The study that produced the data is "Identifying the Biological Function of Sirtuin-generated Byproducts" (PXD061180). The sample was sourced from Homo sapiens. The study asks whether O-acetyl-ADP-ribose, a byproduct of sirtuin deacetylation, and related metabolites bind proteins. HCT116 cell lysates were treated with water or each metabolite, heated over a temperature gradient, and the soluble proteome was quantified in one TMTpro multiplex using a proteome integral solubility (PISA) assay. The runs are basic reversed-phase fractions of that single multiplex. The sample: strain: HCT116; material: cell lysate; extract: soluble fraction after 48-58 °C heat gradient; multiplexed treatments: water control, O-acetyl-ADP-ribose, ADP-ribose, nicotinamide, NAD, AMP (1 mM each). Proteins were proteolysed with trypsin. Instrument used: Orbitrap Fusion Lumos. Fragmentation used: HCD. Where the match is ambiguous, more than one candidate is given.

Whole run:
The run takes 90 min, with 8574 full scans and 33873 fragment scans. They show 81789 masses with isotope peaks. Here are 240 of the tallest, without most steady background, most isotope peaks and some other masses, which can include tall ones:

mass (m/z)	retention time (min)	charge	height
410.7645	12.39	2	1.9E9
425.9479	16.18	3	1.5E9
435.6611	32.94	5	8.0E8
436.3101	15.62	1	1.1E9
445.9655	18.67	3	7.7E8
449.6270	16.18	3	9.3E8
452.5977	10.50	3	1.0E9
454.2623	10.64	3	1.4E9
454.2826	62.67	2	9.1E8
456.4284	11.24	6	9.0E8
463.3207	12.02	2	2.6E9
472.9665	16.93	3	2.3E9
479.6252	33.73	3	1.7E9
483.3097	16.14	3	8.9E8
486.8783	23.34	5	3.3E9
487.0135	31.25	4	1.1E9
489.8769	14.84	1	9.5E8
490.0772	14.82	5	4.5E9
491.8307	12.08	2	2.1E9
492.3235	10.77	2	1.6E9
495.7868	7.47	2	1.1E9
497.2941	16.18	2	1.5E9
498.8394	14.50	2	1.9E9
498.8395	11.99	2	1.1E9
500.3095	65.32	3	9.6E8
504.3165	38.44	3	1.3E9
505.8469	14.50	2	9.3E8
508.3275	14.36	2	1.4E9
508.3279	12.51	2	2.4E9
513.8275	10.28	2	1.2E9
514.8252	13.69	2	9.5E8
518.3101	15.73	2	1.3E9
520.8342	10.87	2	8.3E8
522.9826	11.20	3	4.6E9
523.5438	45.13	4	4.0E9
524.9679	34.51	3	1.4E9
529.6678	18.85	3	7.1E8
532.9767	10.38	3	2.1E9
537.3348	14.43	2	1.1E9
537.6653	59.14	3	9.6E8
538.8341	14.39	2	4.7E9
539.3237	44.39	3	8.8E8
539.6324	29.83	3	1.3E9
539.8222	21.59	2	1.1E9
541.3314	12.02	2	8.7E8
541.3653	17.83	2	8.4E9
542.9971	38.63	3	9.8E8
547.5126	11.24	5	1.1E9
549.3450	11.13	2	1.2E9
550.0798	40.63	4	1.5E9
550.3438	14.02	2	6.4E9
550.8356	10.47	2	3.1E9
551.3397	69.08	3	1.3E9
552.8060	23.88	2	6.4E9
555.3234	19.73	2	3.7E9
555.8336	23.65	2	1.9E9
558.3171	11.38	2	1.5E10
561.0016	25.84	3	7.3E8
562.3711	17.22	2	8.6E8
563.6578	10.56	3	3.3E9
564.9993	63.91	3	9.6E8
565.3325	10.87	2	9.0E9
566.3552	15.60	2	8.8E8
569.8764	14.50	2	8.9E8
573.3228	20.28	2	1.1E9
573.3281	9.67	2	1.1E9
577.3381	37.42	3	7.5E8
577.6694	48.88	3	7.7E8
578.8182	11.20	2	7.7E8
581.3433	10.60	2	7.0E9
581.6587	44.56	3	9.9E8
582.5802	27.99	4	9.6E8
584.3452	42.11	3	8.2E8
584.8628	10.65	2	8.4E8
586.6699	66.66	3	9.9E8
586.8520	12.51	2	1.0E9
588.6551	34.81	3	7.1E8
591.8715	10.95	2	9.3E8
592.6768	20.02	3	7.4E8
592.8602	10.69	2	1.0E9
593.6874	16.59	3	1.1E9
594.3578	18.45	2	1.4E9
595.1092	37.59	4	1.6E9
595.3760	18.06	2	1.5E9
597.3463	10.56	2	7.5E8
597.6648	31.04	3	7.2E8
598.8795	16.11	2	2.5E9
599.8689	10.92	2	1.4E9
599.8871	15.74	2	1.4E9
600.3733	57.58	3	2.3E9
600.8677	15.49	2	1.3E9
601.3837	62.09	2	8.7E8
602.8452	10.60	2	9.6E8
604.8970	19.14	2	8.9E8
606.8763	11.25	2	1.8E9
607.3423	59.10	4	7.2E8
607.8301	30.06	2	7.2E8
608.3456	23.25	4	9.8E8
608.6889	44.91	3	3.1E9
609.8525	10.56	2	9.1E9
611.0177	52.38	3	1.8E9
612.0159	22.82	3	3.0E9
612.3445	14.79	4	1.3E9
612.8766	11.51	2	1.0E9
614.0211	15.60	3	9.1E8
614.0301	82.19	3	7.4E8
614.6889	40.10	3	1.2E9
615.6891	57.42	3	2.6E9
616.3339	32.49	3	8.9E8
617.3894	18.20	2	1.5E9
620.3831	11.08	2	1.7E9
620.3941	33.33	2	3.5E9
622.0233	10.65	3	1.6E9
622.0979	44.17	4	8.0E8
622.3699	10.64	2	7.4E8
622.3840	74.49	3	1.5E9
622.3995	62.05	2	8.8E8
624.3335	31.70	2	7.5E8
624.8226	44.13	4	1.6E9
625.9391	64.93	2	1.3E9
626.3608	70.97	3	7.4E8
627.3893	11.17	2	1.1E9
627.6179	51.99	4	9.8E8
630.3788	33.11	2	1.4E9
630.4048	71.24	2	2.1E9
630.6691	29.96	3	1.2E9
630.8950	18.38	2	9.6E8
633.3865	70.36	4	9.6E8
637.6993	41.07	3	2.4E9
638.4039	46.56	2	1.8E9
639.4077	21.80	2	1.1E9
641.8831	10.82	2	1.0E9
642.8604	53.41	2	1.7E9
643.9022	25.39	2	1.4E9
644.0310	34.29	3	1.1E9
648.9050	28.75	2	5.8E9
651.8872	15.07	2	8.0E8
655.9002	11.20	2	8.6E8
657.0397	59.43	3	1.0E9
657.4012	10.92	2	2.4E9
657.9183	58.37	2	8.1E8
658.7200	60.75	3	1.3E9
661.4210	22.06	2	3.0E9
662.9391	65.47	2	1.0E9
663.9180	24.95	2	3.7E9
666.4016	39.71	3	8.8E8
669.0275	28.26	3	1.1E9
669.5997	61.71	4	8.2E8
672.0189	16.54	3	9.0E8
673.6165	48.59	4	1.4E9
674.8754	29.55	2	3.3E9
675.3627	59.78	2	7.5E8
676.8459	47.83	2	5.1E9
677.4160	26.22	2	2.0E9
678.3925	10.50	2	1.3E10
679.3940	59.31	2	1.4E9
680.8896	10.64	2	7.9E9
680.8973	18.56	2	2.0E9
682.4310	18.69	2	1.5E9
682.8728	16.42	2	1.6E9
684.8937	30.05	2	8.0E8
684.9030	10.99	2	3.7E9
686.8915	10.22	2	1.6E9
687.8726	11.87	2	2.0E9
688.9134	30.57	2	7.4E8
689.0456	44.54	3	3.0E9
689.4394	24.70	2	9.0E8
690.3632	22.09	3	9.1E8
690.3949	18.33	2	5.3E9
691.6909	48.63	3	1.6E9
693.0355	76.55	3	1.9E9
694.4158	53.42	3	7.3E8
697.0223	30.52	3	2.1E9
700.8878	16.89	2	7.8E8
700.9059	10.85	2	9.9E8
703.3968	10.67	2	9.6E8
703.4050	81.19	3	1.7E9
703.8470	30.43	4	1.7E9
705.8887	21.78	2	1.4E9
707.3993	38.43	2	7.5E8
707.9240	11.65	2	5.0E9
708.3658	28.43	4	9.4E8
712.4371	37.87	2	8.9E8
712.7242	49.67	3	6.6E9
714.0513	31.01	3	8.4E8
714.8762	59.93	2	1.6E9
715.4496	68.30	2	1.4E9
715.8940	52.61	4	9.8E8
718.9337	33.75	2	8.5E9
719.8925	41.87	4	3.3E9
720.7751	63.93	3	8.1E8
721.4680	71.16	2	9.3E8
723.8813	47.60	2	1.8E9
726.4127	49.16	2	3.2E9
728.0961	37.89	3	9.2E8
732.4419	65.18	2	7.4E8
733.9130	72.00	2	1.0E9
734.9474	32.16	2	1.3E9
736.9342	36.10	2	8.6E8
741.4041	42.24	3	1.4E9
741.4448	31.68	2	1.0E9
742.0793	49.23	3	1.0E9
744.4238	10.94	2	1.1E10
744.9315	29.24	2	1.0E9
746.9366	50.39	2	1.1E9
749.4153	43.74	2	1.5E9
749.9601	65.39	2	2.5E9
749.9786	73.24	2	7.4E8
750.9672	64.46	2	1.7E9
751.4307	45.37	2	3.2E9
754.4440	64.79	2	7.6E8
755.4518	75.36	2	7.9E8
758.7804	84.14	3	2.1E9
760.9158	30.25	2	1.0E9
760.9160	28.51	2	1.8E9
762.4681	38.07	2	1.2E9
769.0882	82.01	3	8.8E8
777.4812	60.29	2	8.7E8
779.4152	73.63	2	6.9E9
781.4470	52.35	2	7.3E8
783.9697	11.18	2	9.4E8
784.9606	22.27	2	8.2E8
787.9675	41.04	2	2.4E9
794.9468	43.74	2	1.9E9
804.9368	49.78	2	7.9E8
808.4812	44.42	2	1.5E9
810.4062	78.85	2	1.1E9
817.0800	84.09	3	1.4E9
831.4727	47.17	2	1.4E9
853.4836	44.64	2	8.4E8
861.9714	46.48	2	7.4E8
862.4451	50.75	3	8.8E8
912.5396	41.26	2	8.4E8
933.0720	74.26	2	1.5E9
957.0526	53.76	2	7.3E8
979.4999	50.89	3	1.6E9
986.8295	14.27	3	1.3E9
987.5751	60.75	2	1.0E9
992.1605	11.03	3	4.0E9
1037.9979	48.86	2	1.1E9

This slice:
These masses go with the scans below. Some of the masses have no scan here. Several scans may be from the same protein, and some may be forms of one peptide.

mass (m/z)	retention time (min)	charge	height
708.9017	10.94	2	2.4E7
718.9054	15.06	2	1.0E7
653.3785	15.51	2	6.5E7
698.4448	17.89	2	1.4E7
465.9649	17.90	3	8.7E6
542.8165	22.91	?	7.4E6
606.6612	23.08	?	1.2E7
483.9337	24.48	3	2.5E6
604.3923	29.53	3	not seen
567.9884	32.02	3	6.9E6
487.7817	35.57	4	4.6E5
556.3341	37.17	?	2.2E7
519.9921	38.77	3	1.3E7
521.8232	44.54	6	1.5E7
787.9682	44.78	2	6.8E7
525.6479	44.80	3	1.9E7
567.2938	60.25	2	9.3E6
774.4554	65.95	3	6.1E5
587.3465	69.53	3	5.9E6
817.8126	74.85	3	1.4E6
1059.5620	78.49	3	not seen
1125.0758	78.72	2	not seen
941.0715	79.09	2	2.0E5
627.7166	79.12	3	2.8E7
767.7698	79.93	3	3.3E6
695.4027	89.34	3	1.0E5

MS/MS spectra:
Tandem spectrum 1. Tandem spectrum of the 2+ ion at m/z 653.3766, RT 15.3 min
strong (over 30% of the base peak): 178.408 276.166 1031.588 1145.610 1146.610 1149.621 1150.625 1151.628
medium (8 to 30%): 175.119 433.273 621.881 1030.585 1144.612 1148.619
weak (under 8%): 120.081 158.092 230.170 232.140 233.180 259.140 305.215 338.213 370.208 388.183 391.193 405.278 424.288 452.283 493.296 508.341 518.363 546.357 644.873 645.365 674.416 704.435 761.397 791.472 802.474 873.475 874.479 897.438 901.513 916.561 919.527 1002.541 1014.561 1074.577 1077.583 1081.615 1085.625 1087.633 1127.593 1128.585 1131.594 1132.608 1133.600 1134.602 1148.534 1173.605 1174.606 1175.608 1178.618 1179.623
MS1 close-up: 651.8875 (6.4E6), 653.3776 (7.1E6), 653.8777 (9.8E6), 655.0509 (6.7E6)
Rank 1: [TMTpro]-QLQQLDTR
Confidence in the match: 99%
From: Signal transducer and activator of transcription 3 (STAT3, P40763)
Interpreted peaks: 158.092 = y1-NH3, 175.119 = y1, 259.140 = y2-NH3, 276.166 = y2, 305.215 = intact tag, 370.208 = LQQ internal, 391.193 = y3, 405.278 = a1, 433.273 = b1, 518.363 = a2, 546.357 = b2, 674.416 = b3, 802.474 = b4, 873.475 = y7, 1030.585 = b6

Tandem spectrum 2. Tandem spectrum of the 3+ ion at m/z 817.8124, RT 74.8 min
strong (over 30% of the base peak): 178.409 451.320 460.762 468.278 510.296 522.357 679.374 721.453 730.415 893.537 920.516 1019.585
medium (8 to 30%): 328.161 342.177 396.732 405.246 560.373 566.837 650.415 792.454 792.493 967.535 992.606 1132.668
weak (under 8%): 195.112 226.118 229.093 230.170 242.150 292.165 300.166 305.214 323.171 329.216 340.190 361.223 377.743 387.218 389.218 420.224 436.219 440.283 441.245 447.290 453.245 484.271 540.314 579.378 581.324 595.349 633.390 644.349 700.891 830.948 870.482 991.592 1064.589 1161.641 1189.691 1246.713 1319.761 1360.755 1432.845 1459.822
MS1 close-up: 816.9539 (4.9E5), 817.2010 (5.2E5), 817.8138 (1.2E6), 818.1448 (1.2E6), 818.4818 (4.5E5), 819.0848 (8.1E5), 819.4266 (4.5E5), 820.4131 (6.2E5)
Rank 1: [TMTpro]-YPNLQVIGGNVVTAAQAK[TMTpro]
Confidence in the match: 99%
From: Inosine-5'-monophosphate dehydrogenase 2 (IMPDH2, P12268)
Interpreted peaks: 229.093 = GGN internal, 242.150 = LQ internal, 305.214 = intact tag, 328.161 = GGNV internal, 342.177 = IGGN internal, 440.283 = a1, 451.320 = y1, 453.245 = PNLQ internal, 468.278 = b1, 522.357 = y2, 633.390 = y3-NH3, 650.415 = y3, 679.374 = b3, 721.453 = y4, 792.454 = b4, 792.493 = y5, 893.537 = y6, 920.516 = b5, 991.592 = a6, 992.606 = y7, 1019.585 = b6, 1132.668 = b7, 1189.691 = b8, 1246.713 = b9, 1319.761 = y11, 1360.755 = b10, 1432.845 = y12, 1459.822 = b11

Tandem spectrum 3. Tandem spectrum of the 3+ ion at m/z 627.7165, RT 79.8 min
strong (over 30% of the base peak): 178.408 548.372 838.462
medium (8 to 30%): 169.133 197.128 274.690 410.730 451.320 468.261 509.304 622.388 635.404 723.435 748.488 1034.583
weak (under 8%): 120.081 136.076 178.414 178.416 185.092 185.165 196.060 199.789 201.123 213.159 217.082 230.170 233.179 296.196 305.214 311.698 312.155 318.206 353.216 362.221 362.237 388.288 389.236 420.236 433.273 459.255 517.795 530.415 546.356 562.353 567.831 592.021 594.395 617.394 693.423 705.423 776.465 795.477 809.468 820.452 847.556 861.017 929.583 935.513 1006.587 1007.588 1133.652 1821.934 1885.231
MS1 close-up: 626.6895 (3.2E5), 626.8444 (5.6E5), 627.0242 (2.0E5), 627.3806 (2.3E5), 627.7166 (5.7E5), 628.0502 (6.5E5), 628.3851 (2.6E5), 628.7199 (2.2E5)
Rank 1: [TMTpro]-GFITDPVVLSPK[TMTpro]
Confidence in the match: 99%
From: Inosine-5'-monophosphate dehydrogenase 2 (IMPDH2, P12268)
Interpreted peaks: 120.081 = imm. F, 169.133 = PV-CO internal, 185.092 = SP internal, 185.165 = VL-CO internal, 197.128 = PV internal, 201.123 = LS internal, 213.159 = VL internal, 217.082 = TD internal, 274.690 = y2^2, 296.196 = PVV internal, 305.214 = intact tag, 312.155 = DPV internal, 318.206 = y3^2, 362.237 = b1, 451.320 = y1, 509.304 = b2, 548.372 = y2, 594.395 = a3, 617.394 = y3-H2O, 622.388 = b3, 635.404 = y3, 705.423 = b4-H2O, 723.435 = b4, 748.488 = y4, 820.452 = b5-H2O, 838.462 = b5, 847.556 = y5, 935.513 = b6, 1006.587 = a7, 1007.588 = a7 13C, 1034.583 = b7, 1133.652 = b8

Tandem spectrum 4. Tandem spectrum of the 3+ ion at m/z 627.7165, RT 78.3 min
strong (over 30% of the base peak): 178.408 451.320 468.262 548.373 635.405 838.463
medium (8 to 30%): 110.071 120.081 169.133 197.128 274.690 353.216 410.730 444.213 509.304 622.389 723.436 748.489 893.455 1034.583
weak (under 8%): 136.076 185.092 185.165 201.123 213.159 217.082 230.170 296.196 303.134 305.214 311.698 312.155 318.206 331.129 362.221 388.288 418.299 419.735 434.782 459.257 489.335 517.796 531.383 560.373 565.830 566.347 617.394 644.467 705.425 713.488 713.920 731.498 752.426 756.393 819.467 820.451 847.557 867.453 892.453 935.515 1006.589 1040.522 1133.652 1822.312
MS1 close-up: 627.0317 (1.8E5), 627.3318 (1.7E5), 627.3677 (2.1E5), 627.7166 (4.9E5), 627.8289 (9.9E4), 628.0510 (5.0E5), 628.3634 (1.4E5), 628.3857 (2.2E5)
The same precursor as scan 3, but 2 min earlier. Recurring here: that scan's b8, y1, y2, y2^2, y3, y3^2, y4 and y5.
Rank 1: [TMTpro]-GFITDPVVLSPK[TMTpro]
Confidence in the match: 99%
From: Inosine-5'-monophosphate dehydrogenase 2 (IMPDH2, P12268)
Interpreted peaks: 120.081 = imm. F, 169.133 = PV-CO internal, 185.092 = SP internal, 185.165 = VL-CO internal, 197.128 = PV internal, 201.123 = LS internal, 213.159 = VL internal, 217.082 = TD internal, 274.690 = y2^2, 296.196 = PVV internal, 305.214 = intact tag, 312.155 = DPV internal, 318.206 = y3^2, 451.320 = y1, 509.304 = b2, 548.373 = y2, 617.394 = y3-H2O, 622.389 = b3, 635.405 = y3, 705.425 = b4-H2O, 723.436 = b4, 748.489 = y4, 820.451 = b5-H2O, 838.463 = b5, 847.557 = y5, 935.515 = b6, 1006.589 = a7, 1034.583 = b7, 1133.652 = b8

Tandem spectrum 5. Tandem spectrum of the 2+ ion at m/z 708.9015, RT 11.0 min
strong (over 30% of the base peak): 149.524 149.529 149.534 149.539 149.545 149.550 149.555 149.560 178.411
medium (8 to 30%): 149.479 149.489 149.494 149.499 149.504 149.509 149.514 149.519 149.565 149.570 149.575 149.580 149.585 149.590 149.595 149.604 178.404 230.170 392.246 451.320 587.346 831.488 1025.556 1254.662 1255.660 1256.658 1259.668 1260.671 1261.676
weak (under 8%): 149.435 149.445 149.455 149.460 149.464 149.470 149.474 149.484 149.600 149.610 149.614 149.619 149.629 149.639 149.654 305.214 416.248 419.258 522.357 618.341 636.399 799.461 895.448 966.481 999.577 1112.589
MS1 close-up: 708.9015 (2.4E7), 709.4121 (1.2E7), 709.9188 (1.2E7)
Rank 1: [TMTpro]-SPEYNAK[TMTpro]
Confidence in the match: 90%
From: Lysosomal alpha-mannosidase (MAN2B1, O00754)
Interpreted peaks: 305.214 = intact tag, 392.246 = b1, 451.320 = y1, 522.357 = y2, 618.341 = b3, 636.399 = y3, 799.461 = y4, 895.448 = b5, 966.481 = b6, 1025.556 = y6

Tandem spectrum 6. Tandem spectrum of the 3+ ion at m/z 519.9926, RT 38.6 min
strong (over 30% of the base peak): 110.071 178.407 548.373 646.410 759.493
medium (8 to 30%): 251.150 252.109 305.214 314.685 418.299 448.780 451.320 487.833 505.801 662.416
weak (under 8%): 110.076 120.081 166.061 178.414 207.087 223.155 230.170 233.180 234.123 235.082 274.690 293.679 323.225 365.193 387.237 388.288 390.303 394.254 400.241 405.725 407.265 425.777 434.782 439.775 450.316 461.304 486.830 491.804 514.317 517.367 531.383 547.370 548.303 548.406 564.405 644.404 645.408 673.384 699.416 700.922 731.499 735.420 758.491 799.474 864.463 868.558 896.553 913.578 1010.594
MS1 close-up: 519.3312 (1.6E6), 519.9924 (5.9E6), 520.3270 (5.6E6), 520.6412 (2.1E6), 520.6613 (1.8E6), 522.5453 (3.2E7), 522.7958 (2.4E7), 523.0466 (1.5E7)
Rank 1: [TMTpro]-LLDLHNPK[TMTpro]
Confidence in the match: 99%
From: Peptidyl-prolyl cis-trans isomerase FKBP9 (FKBP9, O95302)
Interpreted peaks: 110.071 = imm. H, 223.155 = LH-CO internal, 251.150 = LH internal, 252.109 = HN internal, 274.690 = y2^2, 305.214 = intact tag, 365.193 = LHN internal, 390.303 = a1, 400.241 = y4^2, 418.299 = b1, 439.775 = b5-H2O^2, 448.780 = b5^2, 451.320 = y1, 505.801 = b6^2, 514.317 = precursor-NH3^3, 531.383 = b2, 548.373 = y2, 644.404 = y3-H2O, 646.410 = b3, 662.416 = y3, 731.499 = a4, 759.493 = b4, 799.474 = y4, 868.558 = a5, 896.553 = b5, 1010.594 = b6

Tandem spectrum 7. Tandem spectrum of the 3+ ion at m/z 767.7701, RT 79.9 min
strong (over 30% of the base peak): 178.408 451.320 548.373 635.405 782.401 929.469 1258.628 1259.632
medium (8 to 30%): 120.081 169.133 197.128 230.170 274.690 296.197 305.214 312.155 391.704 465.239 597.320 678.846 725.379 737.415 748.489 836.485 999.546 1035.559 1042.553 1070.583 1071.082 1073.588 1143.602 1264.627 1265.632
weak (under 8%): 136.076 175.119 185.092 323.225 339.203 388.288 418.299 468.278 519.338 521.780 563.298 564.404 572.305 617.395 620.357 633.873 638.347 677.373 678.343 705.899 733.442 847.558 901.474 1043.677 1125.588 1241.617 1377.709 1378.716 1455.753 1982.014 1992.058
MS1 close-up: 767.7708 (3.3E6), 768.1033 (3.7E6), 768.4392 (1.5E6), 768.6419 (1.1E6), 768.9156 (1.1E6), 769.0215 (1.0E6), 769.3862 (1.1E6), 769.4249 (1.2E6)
Relative to scan 3, this peptide measures about 420.16 Da heavier. Recurring here: that scan's y1, y2, y2^2, y3, y4 and y5. Moved by the same mass: that scan's b1 to 782.401 (b4 here), b2 to 929.469 (b5 here), b3 to 1042.553 (b6 here), b4 to 1143.602 (b7 here), b5 to 1258.628 (b8 here).
Rank 1: [TMTpro]-YEQGFITDPVVLSPK[TMTpro]
Confidence in the match: 99%
From: Inosine-5'-monophosphate dehydrogenase 2 (IMPDH2, P12268)
Interpreted peaks: 120.081 = imm. F, 136.076 = imm. Y, 169.133 = PV-CO internal, 185.092 = SP internal, 197.128 = PV internal, 274.690 = y2^2, 296.197 = PVV internal, 305.214 = intact tag, 312.155 = DPV internal, 451.320 = y1, 468.278 = b1, 548.373 = y2, 597.320 = b2, 617.395 = y3-H2O, 635.405 = y3, 725.379 = b3, 748.489 = y4, 782.401 = b4, 847.558 = y5, 901.474 = a5, 929.469 = b5, 1042.553 = b6, 1043.677 = y7, 1125.588 = b7-H2O, 1143.602 = b7, 1258.628 = b8, 1259.632 = b8 13C

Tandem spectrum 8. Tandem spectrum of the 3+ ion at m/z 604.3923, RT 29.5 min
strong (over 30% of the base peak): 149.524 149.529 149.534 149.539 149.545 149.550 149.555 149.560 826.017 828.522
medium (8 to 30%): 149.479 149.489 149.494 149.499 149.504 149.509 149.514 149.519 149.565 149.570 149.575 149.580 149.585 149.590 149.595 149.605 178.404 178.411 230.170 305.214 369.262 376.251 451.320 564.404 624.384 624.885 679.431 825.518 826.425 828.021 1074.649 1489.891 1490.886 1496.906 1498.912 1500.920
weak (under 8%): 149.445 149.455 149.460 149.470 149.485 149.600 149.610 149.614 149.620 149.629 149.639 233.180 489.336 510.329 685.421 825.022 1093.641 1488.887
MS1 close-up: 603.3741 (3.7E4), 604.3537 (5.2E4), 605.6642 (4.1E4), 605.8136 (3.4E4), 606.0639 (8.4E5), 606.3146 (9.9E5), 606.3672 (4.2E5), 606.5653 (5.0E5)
Rank 1: [TMTpro]-K[TMTpro]GPQIDIK[TMTpro]
Confidence in the match: 90%
From: Protein AHNAK2 (AHNAK2, Q8IVF2)
Interpreted peaks: 305.214 = intact tag, 369.262 = b1^2, 451.320 = y1, 510.329 = b4^2, 564.404 = y2, 624.384 = b6^2, 624.885 = b6^2 13C, 679.431 = y3, 1074.649 = y7

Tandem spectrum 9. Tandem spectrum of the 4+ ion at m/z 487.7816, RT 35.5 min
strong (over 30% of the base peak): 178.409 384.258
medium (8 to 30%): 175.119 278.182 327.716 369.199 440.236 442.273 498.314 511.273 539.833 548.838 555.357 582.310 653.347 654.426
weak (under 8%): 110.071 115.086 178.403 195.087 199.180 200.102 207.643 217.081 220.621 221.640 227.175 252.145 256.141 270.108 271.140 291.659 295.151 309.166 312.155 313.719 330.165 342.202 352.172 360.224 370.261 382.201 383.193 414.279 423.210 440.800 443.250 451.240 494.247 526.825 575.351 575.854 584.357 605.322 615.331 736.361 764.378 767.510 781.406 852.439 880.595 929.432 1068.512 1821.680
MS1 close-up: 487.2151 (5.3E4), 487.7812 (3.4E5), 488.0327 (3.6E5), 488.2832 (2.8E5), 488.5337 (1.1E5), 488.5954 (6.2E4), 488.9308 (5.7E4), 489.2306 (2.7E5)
Rank 1: [TMTpro]-HLVLLDTAQAAAAGHR
Confidence in the match: 99%
From: Lysosomal alpha-mannosidase (MAN2B1, O00754)
Interpreted peaks: 110.071 = imm. H, 175.119 = y1, 195.087 = GH internal, 199.180 = LL-CO internal, 200.102 = AQ internal, 217.081 = DT internal, 220.621 = y4^2, 221.640 = b1^2, 227.175 = LL internal, 256.141 = y5^2, 271.140 = AQA internal, 278.182 = b2^2, 291.659 = y6^2, 295.151 = y2-NH3, 312.155 = LDT-H2O internal, 327.716 = b3^2, 330.165 = LDT internal, 342.202 = LLD internal, 352.172 = y3-NH3, 369.199 = y3, 384.258 = b4^2, 414.279 = a1, 423.210 = y4-NH3, 440.236 = y4, 440.800 = b5^2, 442.273 = b1, 443.250 = LLDT internal, 494.247 = y5-NH3, 498.314 = b6^2, 511.273 = y5, 539.833 = b7-H2O^2, 548.838 = b7^2, 555.357 = b2, 575.351 = b8-H2O^2, 582.310 = y6, 584.357 = b8^2, 653.347 = y7, 654.426 = b3, 764.378 = y8-NH3, 767.510 = b4, 781.406 = y8, 852.439 = y9, 880.595 = b5, 1068.512 = y11

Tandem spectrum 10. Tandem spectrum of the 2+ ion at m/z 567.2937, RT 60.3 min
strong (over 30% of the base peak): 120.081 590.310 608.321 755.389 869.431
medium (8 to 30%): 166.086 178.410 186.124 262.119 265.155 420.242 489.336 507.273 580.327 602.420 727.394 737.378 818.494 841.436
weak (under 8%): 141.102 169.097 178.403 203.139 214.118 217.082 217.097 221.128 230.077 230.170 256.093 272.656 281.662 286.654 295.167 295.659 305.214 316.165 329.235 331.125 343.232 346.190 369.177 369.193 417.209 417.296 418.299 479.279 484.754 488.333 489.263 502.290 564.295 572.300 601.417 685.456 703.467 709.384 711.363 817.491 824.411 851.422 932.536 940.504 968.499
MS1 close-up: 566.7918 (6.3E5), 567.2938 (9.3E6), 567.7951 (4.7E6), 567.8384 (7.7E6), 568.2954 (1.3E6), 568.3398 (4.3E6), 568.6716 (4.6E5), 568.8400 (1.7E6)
Rank 1: [TMTpro]-DSTFNVF
Confidence in the match: 99%
From: Peptidyl-prolyl cis-trans isomerase FKBP9 (FKBP9, O95302)
Interpreted peaks: 120.081 = imm. F, 166.086 = y1, 186.124 = NV-CO internal, 214.118 = NV internal, 262.119 = FN internal, 265.155 = y2, 305.214 = intact tag, 420.242 = b1, 479.279 = a2, 489.263 = b2-H2O, 507.273 = b2, 580.327 = a3, 590.310 = b3-H2O, 608.321 = b3, 727.394 = a4, 737.378 = b4-H2O, 755.389 = b4, 841.436 = a5, 851.422 = b5-H2O, 869.431 = b5, 940.504 = a6, 968.499 = b6

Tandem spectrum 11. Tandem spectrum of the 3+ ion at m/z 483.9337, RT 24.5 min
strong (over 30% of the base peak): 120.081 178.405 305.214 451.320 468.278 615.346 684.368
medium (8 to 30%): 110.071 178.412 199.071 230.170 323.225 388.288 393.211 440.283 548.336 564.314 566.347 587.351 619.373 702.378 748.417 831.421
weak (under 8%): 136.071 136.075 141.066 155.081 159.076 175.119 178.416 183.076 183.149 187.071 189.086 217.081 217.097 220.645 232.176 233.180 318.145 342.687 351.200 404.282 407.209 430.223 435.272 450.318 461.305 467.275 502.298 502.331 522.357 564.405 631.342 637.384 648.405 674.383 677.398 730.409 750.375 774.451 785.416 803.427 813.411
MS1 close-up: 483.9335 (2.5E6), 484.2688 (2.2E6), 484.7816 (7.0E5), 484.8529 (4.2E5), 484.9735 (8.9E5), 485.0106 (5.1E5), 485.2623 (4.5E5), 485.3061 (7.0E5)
Rank 1: [TMTpro]-YFSE[Dehydrated]ADK[TMTpro]
Confidence in the match: 50%
Next best: [TMTpro]-YFSEAD[Dehydrated]K[TMTpro] (35%)
From: Inosine-5'-monophosphate dehydrogenase 2 (IMPDH2, P12268)
Interpreted peaks, taking the likeliest candidate: 120.081 = imm. F, 136.075 = imm. Y, 155.081 = E[Dehydrated]A-CO internal, 159.076 = AD-CO internal, 183.076 = E[Dehydrated]A internal, 187.071 = AD internal, 199.071 = SE[Dehydrated] internal, 305.214 = intact tag, 440.283 = a1, 451.320 = y1, 468.278 = b1, 548.336 = y2-H2O, 566.347 = y2, 587.351 = a2, 615.346 = b2, 619.373 = y3-H2O, 637.384 = y3, 674.383 = a3, 684.368 = b3-H2O, 702.378 = b3, 730.409 = y4-H2O, 748.417 = y4, 785.416 = a4, 813.411 = b4

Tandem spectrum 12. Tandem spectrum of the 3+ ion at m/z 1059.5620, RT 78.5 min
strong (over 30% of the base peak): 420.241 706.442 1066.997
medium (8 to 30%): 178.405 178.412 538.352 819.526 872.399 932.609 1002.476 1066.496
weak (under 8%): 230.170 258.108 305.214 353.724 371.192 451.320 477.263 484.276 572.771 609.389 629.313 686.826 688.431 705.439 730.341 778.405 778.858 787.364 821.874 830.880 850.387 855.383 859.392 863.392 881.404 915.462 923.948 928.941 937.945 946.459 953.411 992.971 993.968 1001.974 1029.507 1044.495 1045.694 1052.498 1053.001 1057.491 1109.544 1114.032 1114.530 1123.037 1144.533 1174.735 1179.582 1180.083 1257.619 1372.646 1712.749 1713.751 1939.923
Rank 1: [TMTpro]-N[Deamidated]GPGFHNDIDSNSTIQEILIPASK[TMTpro]
Confidence in the match: 99%
From: Far upstream element-binding protein 3 (FUBP3, Q96I24)
Interpreted peaks: 258.108 = QE internal, 305.214 = intact tag, 353.724 = y4^2, 371.192 = IQE internal, 420.241 = b1, 451.320 = y1, 477.263 = b2, 484.276 = IQEI internal, 538.352 = y2, 572.771 = b8^2, 609.389 = y3, 629.313 = b9^2, 686.826 = b10^2, 688.431 = y4-H2O, 706.442 = y4, 730.341 = b11^2, 778.405 = b5, 778.858 = b12-NH3^2, 787.364 = b12^2, 819.526 = y5, 821.874 = b13-H2O^2, 830.880 = b13^2, 872.399 = b14-H2O^2, 881.404 = b14^2, 915.462 = b6, 928.941 = b15-H2O^2, 932.609 = y6, 937.945 = b15^2, 992.971 = b16-H2O^2, 1001.974 = b16^2, 1002.476 = b16^2 13C, 1029.507 = b7, 1045.694 = y7, 1057.491 = b17-H2O^2, 1066.496 = b17^2, 1066.997 = b17^2 13C, 1114.032 = b18-H2O^2, 1114.530 = b18-NH3^2, 1123.037 = b18^2, 1144.533 = b8, 1174.735 = y8, 1179.582 = b19^2, 1180.083 = b19^2 13C, 1257.619 = b9, 1372.646 = b10

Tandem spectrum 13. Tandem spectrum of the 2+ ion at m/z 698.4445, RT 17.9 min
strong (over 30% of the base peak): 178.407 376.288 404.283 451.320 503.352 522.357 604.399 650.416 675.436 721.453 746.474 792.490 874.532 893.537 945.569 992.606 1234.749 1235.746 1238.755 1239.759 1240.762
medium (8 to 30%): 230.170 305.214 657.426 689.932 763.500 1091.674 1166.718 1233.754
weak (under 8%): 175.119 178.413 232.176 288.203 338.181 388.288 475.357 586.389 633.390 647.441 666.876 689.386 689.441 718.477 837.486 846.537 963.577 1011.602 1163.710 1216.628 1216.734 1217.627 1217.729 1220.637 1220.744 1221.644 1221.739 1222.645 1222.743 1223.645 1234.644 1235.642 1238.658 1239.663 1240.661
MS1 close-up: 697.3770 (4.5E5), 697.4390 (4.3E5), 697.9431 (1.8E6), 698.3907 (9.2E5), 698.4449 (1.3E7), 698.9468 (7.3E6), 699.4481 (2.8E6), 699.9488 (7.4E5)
Compared with scan 2, this peptide measures about 1055.54 Da lighter. The peaks in common include that scan's y1, y2, y3, y4, y5, y6 and y7. Shifted by that mass: scan 2's b11 to 404.283 (b1 here).
Rank 1: [TMTpro]-VVTAAQAK[TMTpro]
Confidence in the match: 99%
From: Inosine-5'-monophosphate dehydrogenase 2 (IMPDH2, P12268) (or a close relative)
Interpreted peaks: 305.214 = intact tag, 376.288 = a1, 404.283 = b1, 451.320 = y1, 475.357 = a2, 503.352 = b2, 522.357 = y2, 586.389 = b3-H2O, 604.399 = b3, 633.390 = y3-NH3, 647.441 = a4, 650.416 = y3, 657.426 = b4-H2O, 675.436 = b4, 689.441 = precursor-H2O^2, 689.932 = precursor-NH3^2, 718.477 = a5, 721.453 = y4, 746.474 = b5, 792.490 = y5, 846.537 = a6, 874.532 = b6, 893.537 = y6, 945.569 = b7, 992.606 = y7

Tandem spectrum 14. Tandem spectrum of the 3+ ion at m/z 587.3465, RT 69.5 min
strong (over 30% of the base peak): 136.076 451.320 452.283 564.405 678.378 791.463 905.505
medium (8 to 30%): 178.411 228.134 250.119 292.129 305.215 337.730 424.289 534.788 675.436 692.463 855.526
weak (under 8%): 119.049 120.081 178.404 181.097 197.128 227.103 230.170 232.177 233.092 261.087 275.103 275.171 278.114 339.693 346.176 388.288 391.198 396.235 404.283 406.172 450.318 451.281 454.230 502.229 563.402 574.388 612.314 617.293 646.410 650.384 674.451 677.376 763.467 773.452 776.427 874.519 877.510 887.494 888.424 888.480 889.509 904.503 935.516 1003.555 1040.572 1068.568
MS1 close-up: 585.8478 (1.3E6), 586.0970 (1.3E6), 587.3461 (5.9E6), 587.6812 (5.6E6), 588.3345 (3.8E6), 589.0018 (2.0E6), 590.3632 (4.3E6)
Rank 1: [TMTpro]-FPELNYQLK[TMTpro]
Confidence in the match: 99%
From: Signal transducer and activator of transcription 3 (STAT3, P40763)
Interpreted peaks: 120.081 = imm. F, 136.076 = imm. Y, 227.103 = PE internal, 228.134 = LN internal, 250.119 = NY-CO internal, 278.114 = NY internal, 292.129 = YQ internal, 305.215 = intact tag, 391.198 = LNY internal, 406.172 = NYQ internal, 424.289 = a1, 451.320 = y1, 452.283 = b1, 454.230 = PELN internal, 564.405 = y2, 617.293 = PELNY internal, 650.384 = a3, 674.451 = y3-H2O, 675.436 = y3-NH3, 678.378 = b3, 692.463 = y3, 763.467 = a4, 773.452 = b4-H2O, 791.463 = b4, 855.526 = y4, 877.510 = a5, 887.494 = b5-H2O, 888.480 = b5-NH3, 905.505 = b5, 1040.572 = a6, 1068.568 = b6

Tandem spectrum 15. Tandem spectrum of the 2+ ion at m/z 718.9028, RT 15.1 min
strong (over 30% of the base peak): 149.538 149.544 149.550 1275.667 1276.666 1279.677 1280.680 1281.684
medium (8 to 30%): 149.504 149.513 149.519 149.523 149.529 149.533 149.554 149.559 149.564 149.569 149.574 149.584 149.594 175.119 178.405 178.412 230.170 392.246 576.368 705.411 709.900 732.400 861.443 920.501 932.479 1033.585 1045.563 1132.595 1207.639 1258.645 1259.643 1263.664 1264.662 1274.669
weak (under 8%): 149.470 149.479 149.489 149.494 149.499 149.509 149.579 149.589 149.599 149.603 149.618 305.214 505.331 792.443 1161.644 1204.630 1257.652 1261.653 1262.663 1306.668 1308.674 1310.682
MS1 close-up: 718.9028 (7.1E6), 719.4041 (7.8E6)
Rank 1: [TMTpro]-SLAESQLQTR
Confidence in the match: 99%
From: Signal transducer and activator of transcription 3 (STAT3, P40763)
Interpreted peaks: 175.119 = y1, 305.214 = intact tag, 392.246 = b1, 505.331 = b2, 576.368 = b3, 705.411 = b4, 709.900 = precursor-H2O^2, 732.400 = y6, 792.443 = b5, 861.443 = y7, 920.501 = b6, 932.479 = y8, 1033.585 = b7, 1045.563 = y9, 1161.644 = b8

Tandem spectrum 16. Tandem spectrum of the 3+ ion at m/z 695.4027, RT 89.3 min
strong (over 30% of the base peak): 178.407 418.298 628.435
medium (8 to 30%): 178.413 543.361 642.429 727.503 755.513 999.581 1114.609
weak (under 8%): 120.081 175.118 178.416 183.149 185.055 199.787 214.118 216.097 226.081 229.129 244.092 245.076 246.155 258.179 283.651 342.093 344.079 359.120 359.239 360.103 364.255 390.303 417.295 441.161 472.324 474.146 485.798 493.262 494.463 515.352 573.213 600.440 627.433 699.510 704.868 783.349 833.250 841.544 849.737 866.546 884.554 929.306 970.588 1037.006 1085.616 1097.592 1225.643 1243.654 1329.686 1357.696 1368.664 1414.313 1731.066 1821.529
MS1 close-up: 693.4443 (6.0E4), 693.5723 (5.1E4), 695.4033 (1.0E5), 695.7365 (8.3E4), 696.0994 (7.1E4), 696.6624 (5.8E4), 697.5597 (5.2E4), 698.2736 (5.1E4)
Rank 1: [TMTpro]-LPIVNEDDELVAIIAR
Confidence in the match: 99%
From: Inosine-5'-monophosphate dehydrogenase 2 (IMPDH2, P12268)
Interpreted peaks: 175.118 = y1, 214.118 = VN internal, 216.097 = NE-CO internal, 226.081 = NE-H2O internal, 229.129 = y2-NH3, 244.092 = NE internal, 245.076 = ED internal, 246.155 = y2, 342.093 = EDD-H2O internal, 359.120 = NED internal, 359.239 = y3, 360.103 = EDD internal, 390.303 = a1, 418.298 = b1, 472.324 = y4, 474.146 = NEDD internal, 515.352 = b2, 543.361 = y5, 600.440 = a3, 628.435 = b3, 642.429 = y6, 699.510 = a4, 727.503 = b4, 755.513 = y7, 841.544 = b5, 866.546 = y8-H2O, 884.554 = y8, 970.588 = b6, 999.581 = y9, 1085.616 = b7, 1097.592 = y10-NH3, 1114.609 = y10, 1225.643 = y11-H2O, 1243.654 = y11, 1329.686 = b9, 1357.696 = y12

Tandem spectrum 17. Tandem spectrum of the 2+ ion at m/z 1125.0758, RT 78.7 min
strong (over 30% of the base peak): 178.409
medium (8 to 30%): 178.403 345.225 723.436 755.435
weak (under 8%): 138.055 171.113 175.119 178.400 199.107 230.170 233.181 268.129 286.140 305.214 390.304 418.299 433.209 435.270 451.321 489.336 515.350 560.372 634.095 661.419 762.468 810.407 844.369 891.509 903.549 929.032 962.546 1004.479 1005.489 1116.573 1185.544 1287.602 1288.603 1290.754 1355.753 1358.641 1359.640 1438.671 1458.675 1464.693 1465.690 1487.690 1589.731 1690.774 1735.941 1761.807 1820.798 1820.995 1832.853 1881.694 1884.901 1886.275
Rank 1: [TMTpro]-LAATTEAPGEYFFSDGIR
Confidence in the match: 99%
From: Inosine-5'-monophosphate dehydrogenase 2 (IMPDH2, P12268)
Interpreted peaks: 175.119 = y1, 305.214 = intact tag, 345.225 = y3, 390.304 = a1, 418.299 = b1, 489.336 = b2, 560.372 = b3, 661.419 = b4, 762.468 = b5, 891.509 = b6, 962.546 = b7, 1004.479 = y8, 1005.489 = y8 13C, 1287.602 = y11, 1358.641 = y12, 1487.690 = y13

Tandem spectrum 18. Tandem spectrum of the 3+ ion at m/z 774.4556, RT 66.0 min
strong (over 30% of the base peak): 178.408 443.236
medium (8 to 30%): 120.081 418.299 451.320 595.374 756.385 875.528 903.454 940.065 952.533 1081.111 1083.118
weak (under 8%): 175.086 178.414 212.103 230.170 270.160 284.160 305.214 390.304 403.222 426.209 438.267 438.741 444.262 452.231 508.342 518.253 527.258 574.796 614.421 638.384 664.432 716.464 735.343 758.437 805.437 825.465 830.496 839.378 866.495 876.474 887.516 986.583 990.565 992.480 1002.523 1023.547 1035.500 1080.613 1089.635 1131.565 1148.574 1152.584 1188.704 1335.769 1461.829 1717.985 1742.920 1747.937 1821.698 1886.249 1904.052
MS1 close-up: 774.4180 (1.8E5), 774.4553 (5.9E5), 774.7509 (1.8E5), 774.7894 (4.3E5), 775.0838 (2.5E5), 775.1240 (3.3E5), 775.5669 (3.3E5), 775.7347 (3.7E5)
Rank 1: [TMTpro]-LPVSEGVFVVK[TMTpro]DPNGR
Confidence in the match: 99%
From: Lysosomal alpha-mannosidase (MAN2B1, O00754)
Interpreted peaks: 120.081 = imm. F, 284.160 = PVS internal, 305.214 = intact tag, 390.304 = a1, 418.299 = b1, 426.209 = y4-NH3, 443.236 = y4, 614.421 = b3, 830.496 = b5, 887.516 = b6, 940.065 = b12^2, 952.533 = y15^2, 986.583 = b7, 990.565 = y6, 1089.635 = y7, 1188.704 = y8, 1335.769 = y9, 1904.052 = y15

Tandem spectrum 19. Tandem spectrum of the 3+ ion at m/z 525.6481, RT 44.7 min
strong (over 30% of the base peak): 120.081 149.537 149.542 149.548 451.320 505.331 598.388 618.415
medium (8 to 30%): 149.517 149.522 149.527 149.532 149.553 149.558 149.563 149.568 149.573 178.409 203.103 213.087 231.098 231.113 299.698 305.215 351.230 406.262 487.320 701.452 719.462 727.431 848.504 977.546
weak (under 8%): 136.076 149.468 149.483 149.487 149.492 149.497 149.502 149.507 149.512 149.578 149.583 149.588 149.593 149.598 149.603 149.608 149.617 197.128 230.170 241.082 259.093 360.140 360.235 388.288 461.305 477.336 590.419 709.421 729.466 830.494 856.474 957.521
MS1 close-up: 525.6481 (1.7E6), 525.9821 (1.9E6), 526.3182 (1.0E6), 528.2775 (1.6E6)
Rank 1: [TMTpro]-TVITEEFK[TMTpro]
Confidence in the match: 99%
From: Far upstream element-binding protein 3 (FUBP3, Q96I24)
Interpreted peaks: 120.081 = imm. F, 203.103 = TE-CO internal, 213.087 = TE-H2O internal, 231.098 = TE internal, 241.082 = EE-H2O internal, 259.093 = EE internal, 299.698 = y2^2, 305.215 = intact tag, 360.140 = TEE internal, 406.262 = b1, 451.320 = y1, 477.336 = a2, 487.320 = b2-H2O, 505.331 = b2, 590.419 = a3, 598.388 = y2, 618.415 = b3, 701.452 = b4-H2O, 709.421 = y3-H2O, 719.462 = b4, 727.431 = y3, 830.494 = b5-H2O, 848.504 = b5, 856.474 = y4, 957.521 = y5, 977.546 = b6

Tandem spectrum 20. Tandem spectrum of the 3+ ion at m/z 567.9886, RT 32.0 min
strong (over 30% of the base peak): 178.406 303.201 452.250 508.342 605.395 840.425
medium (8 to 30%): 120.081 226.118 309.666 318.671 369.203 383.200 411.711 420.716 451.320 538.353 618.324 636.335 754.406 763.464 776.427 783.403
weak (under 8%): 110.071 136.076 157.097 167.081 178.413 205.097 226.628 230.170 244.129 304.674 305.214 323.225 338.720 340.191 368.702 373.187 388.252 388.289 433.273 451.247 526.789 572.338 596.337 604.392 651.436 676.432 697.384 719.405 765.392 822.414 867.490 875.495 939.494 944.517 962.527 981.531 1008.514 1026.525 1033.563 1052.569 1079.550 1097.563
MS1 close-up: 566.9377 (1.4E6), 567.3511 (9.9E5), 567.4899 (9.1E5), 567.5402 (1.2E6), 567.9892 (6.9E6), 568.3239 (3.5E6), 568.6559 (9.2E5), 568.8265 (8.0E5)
Rank 1: [TMTpro]-M[Oxidation]PSFGVSAPGK[TMTpro]
Confidence in the match: 99%
From: Protein AHNAK2 (AHNAK2, Q8IVF2)
Interpreted peaks: 120.081 = imm. F, 157.097 = GV internal, 205.097 = FG internal, 226.118 = APG internal, 244.129 = GVS internal, 303.201 = y3^2, 305.214 = intact tag, 338.720 = y4^2, 451.320 = y1, 452.250 = b1, 508.342 = y2, 572.338 = b3-CH4SO, 605.395 = y3, 618.324 = b3-H2O, 636.335 = b3, 676.432 = y4, 719.405 = b4-CH4SO, 763.464 = y5, 765.392 = b4-H2O, 776.427 = b5-CH4SO, 783.403 = b4, 822.414 = b5-H2O, 840.425 = b5, 875.495 = b6-CH4SO, 939.494 = b6, 962.527 = b7-CH4SO, 1008.514 = b7-H2O, 1026.525 = b7, 1033.563 = b8-CH4SO, 1079.550 = b8-H2O, 1097.563 = b8

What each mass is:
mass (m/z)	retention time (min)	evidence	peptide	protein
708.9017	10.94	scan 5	[TMTpro]-SPEYNAK[TMTpro]	MAN2B1
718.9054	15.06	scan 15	[TMTpro]-SLAESQLQTR	STAT3
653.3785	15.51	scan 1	[TMTpro]-QLQQLDTR	STAT3
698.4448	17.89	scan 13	[TMTpro]-VVTAAQAK[TMTpro]	IMPDH2 (or a close relative)
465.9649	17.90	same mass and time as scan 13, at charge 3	[TMTpro]-VVTAAQAK[TMTpro]	IMPDH2 (or a close relative)
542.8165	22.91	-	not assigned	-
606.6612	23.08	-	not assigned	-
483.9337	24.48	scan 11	[TMTpro]-YFSE[Dehydrated]ADK[TMTpro] (site uncertain)	IMPDH2
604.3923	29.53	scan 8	[TMTpro]-K[TMTpro]GPQIDIK[TMTpro]	AHNAK2
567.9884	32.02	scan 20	[TMTpro]-M[Oxidation]PSFGVSAPGK[TMTpro]	AHNAK2
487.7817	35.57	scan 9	[TMTpro]-HLVLLDTAQAAAAGHR	MAN2B1
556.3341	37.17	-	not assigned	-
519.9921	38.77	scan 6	[TMTpro]-LLDLHNPK[TMTpro]	FKBP9
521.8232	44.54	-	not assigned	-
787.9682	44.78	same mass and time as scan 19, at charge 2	[TMTpro]-TVITEEFK[TMTpro]	FUBP3
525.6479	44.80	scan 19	[TMTpro]-TVITEEFK[TMTpro]	FUBP3
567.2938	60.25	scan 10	[TMTpro]-DSTFNVF	FKBP9
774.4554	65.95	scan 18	[TMTpro]-LPVSEGVFVVK[TMTpro]DPNGR	MAN2B1
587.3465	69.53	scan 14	[TMTpro]-FPELNYQLK[TMTpro]	STAT3
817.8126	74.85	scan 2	[TMTpro]-YPNLQVIGGNVVTAAQAK[TMTpro]	IMPDH2
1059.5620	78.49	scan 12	[TMTpro]-N[Deamidated]GPGFHNDIDSNSTIQEILIPASK[TMTpro]	FUBP3
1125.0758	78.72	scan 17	[TMTpro]-LAATTEAPGEYFFSDGIR	IMPDH2
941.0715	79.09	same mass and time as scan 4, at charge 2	[TMTpro]-GFITDPVVLSPK[TMTpro]	IMPDH2
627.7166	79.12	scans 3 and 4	[TMTpro]-GFITDPVVLSPK[TMTpro]	IMPDH2
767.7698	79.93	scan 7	[TMTpro]-YEQGFITDPVVLSPK[TMTpro]	IMPDH2
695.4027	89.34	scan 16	[TMTpro]-LPIVNEDDELVAIIAR	IMPDH2

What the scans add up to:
- Scans 1, 14 and 15: 3 peptides of Signal transducer and activator of transcription 3 (STAT3, P40763). These scans cover residues 6-13, 269-278 and 355-363 of its 770 residues.
- Scans 2, 3, 4, 7, 11, 13, 16 and 17: 7 peptides of Inosine-5'-monophosphate dehydrogenase 2 (IMPDH2, P12268). These scans cover residues 110-124, 209-224, 294-311, 390-407 and 430-436 of its 514 residues. 1 of the peptides could also come from a close relative.
- Scans 5, 9 and 18: 3 peptides of Lysosomal alpha-mannosidase (MAN2B1, O00754). These scans cover residues 284-290, 528-543 and 842-857 of its 1011 residues.
- Scans 6 and 10: 2 peptides of Peptidyl-prolyl cis-trans isomerase FKBP9 (FKBP9, O95302). These scans cover residues 78-84 and 250-257 of its 570 residues.
- Scans 8 and 20: 2 peptides of Protein AHNAK2 (AHNAK2, Q8IVF2). These scans cover residues 840-850 and 3242-3249 of its 5795 residues.
- Scans 12 and 19: 2 peptides of Far upstream element-binding protein 3 (FUBP3, Q96I24). These scans cover residues 76-83 and 150-173 of its 572 residues.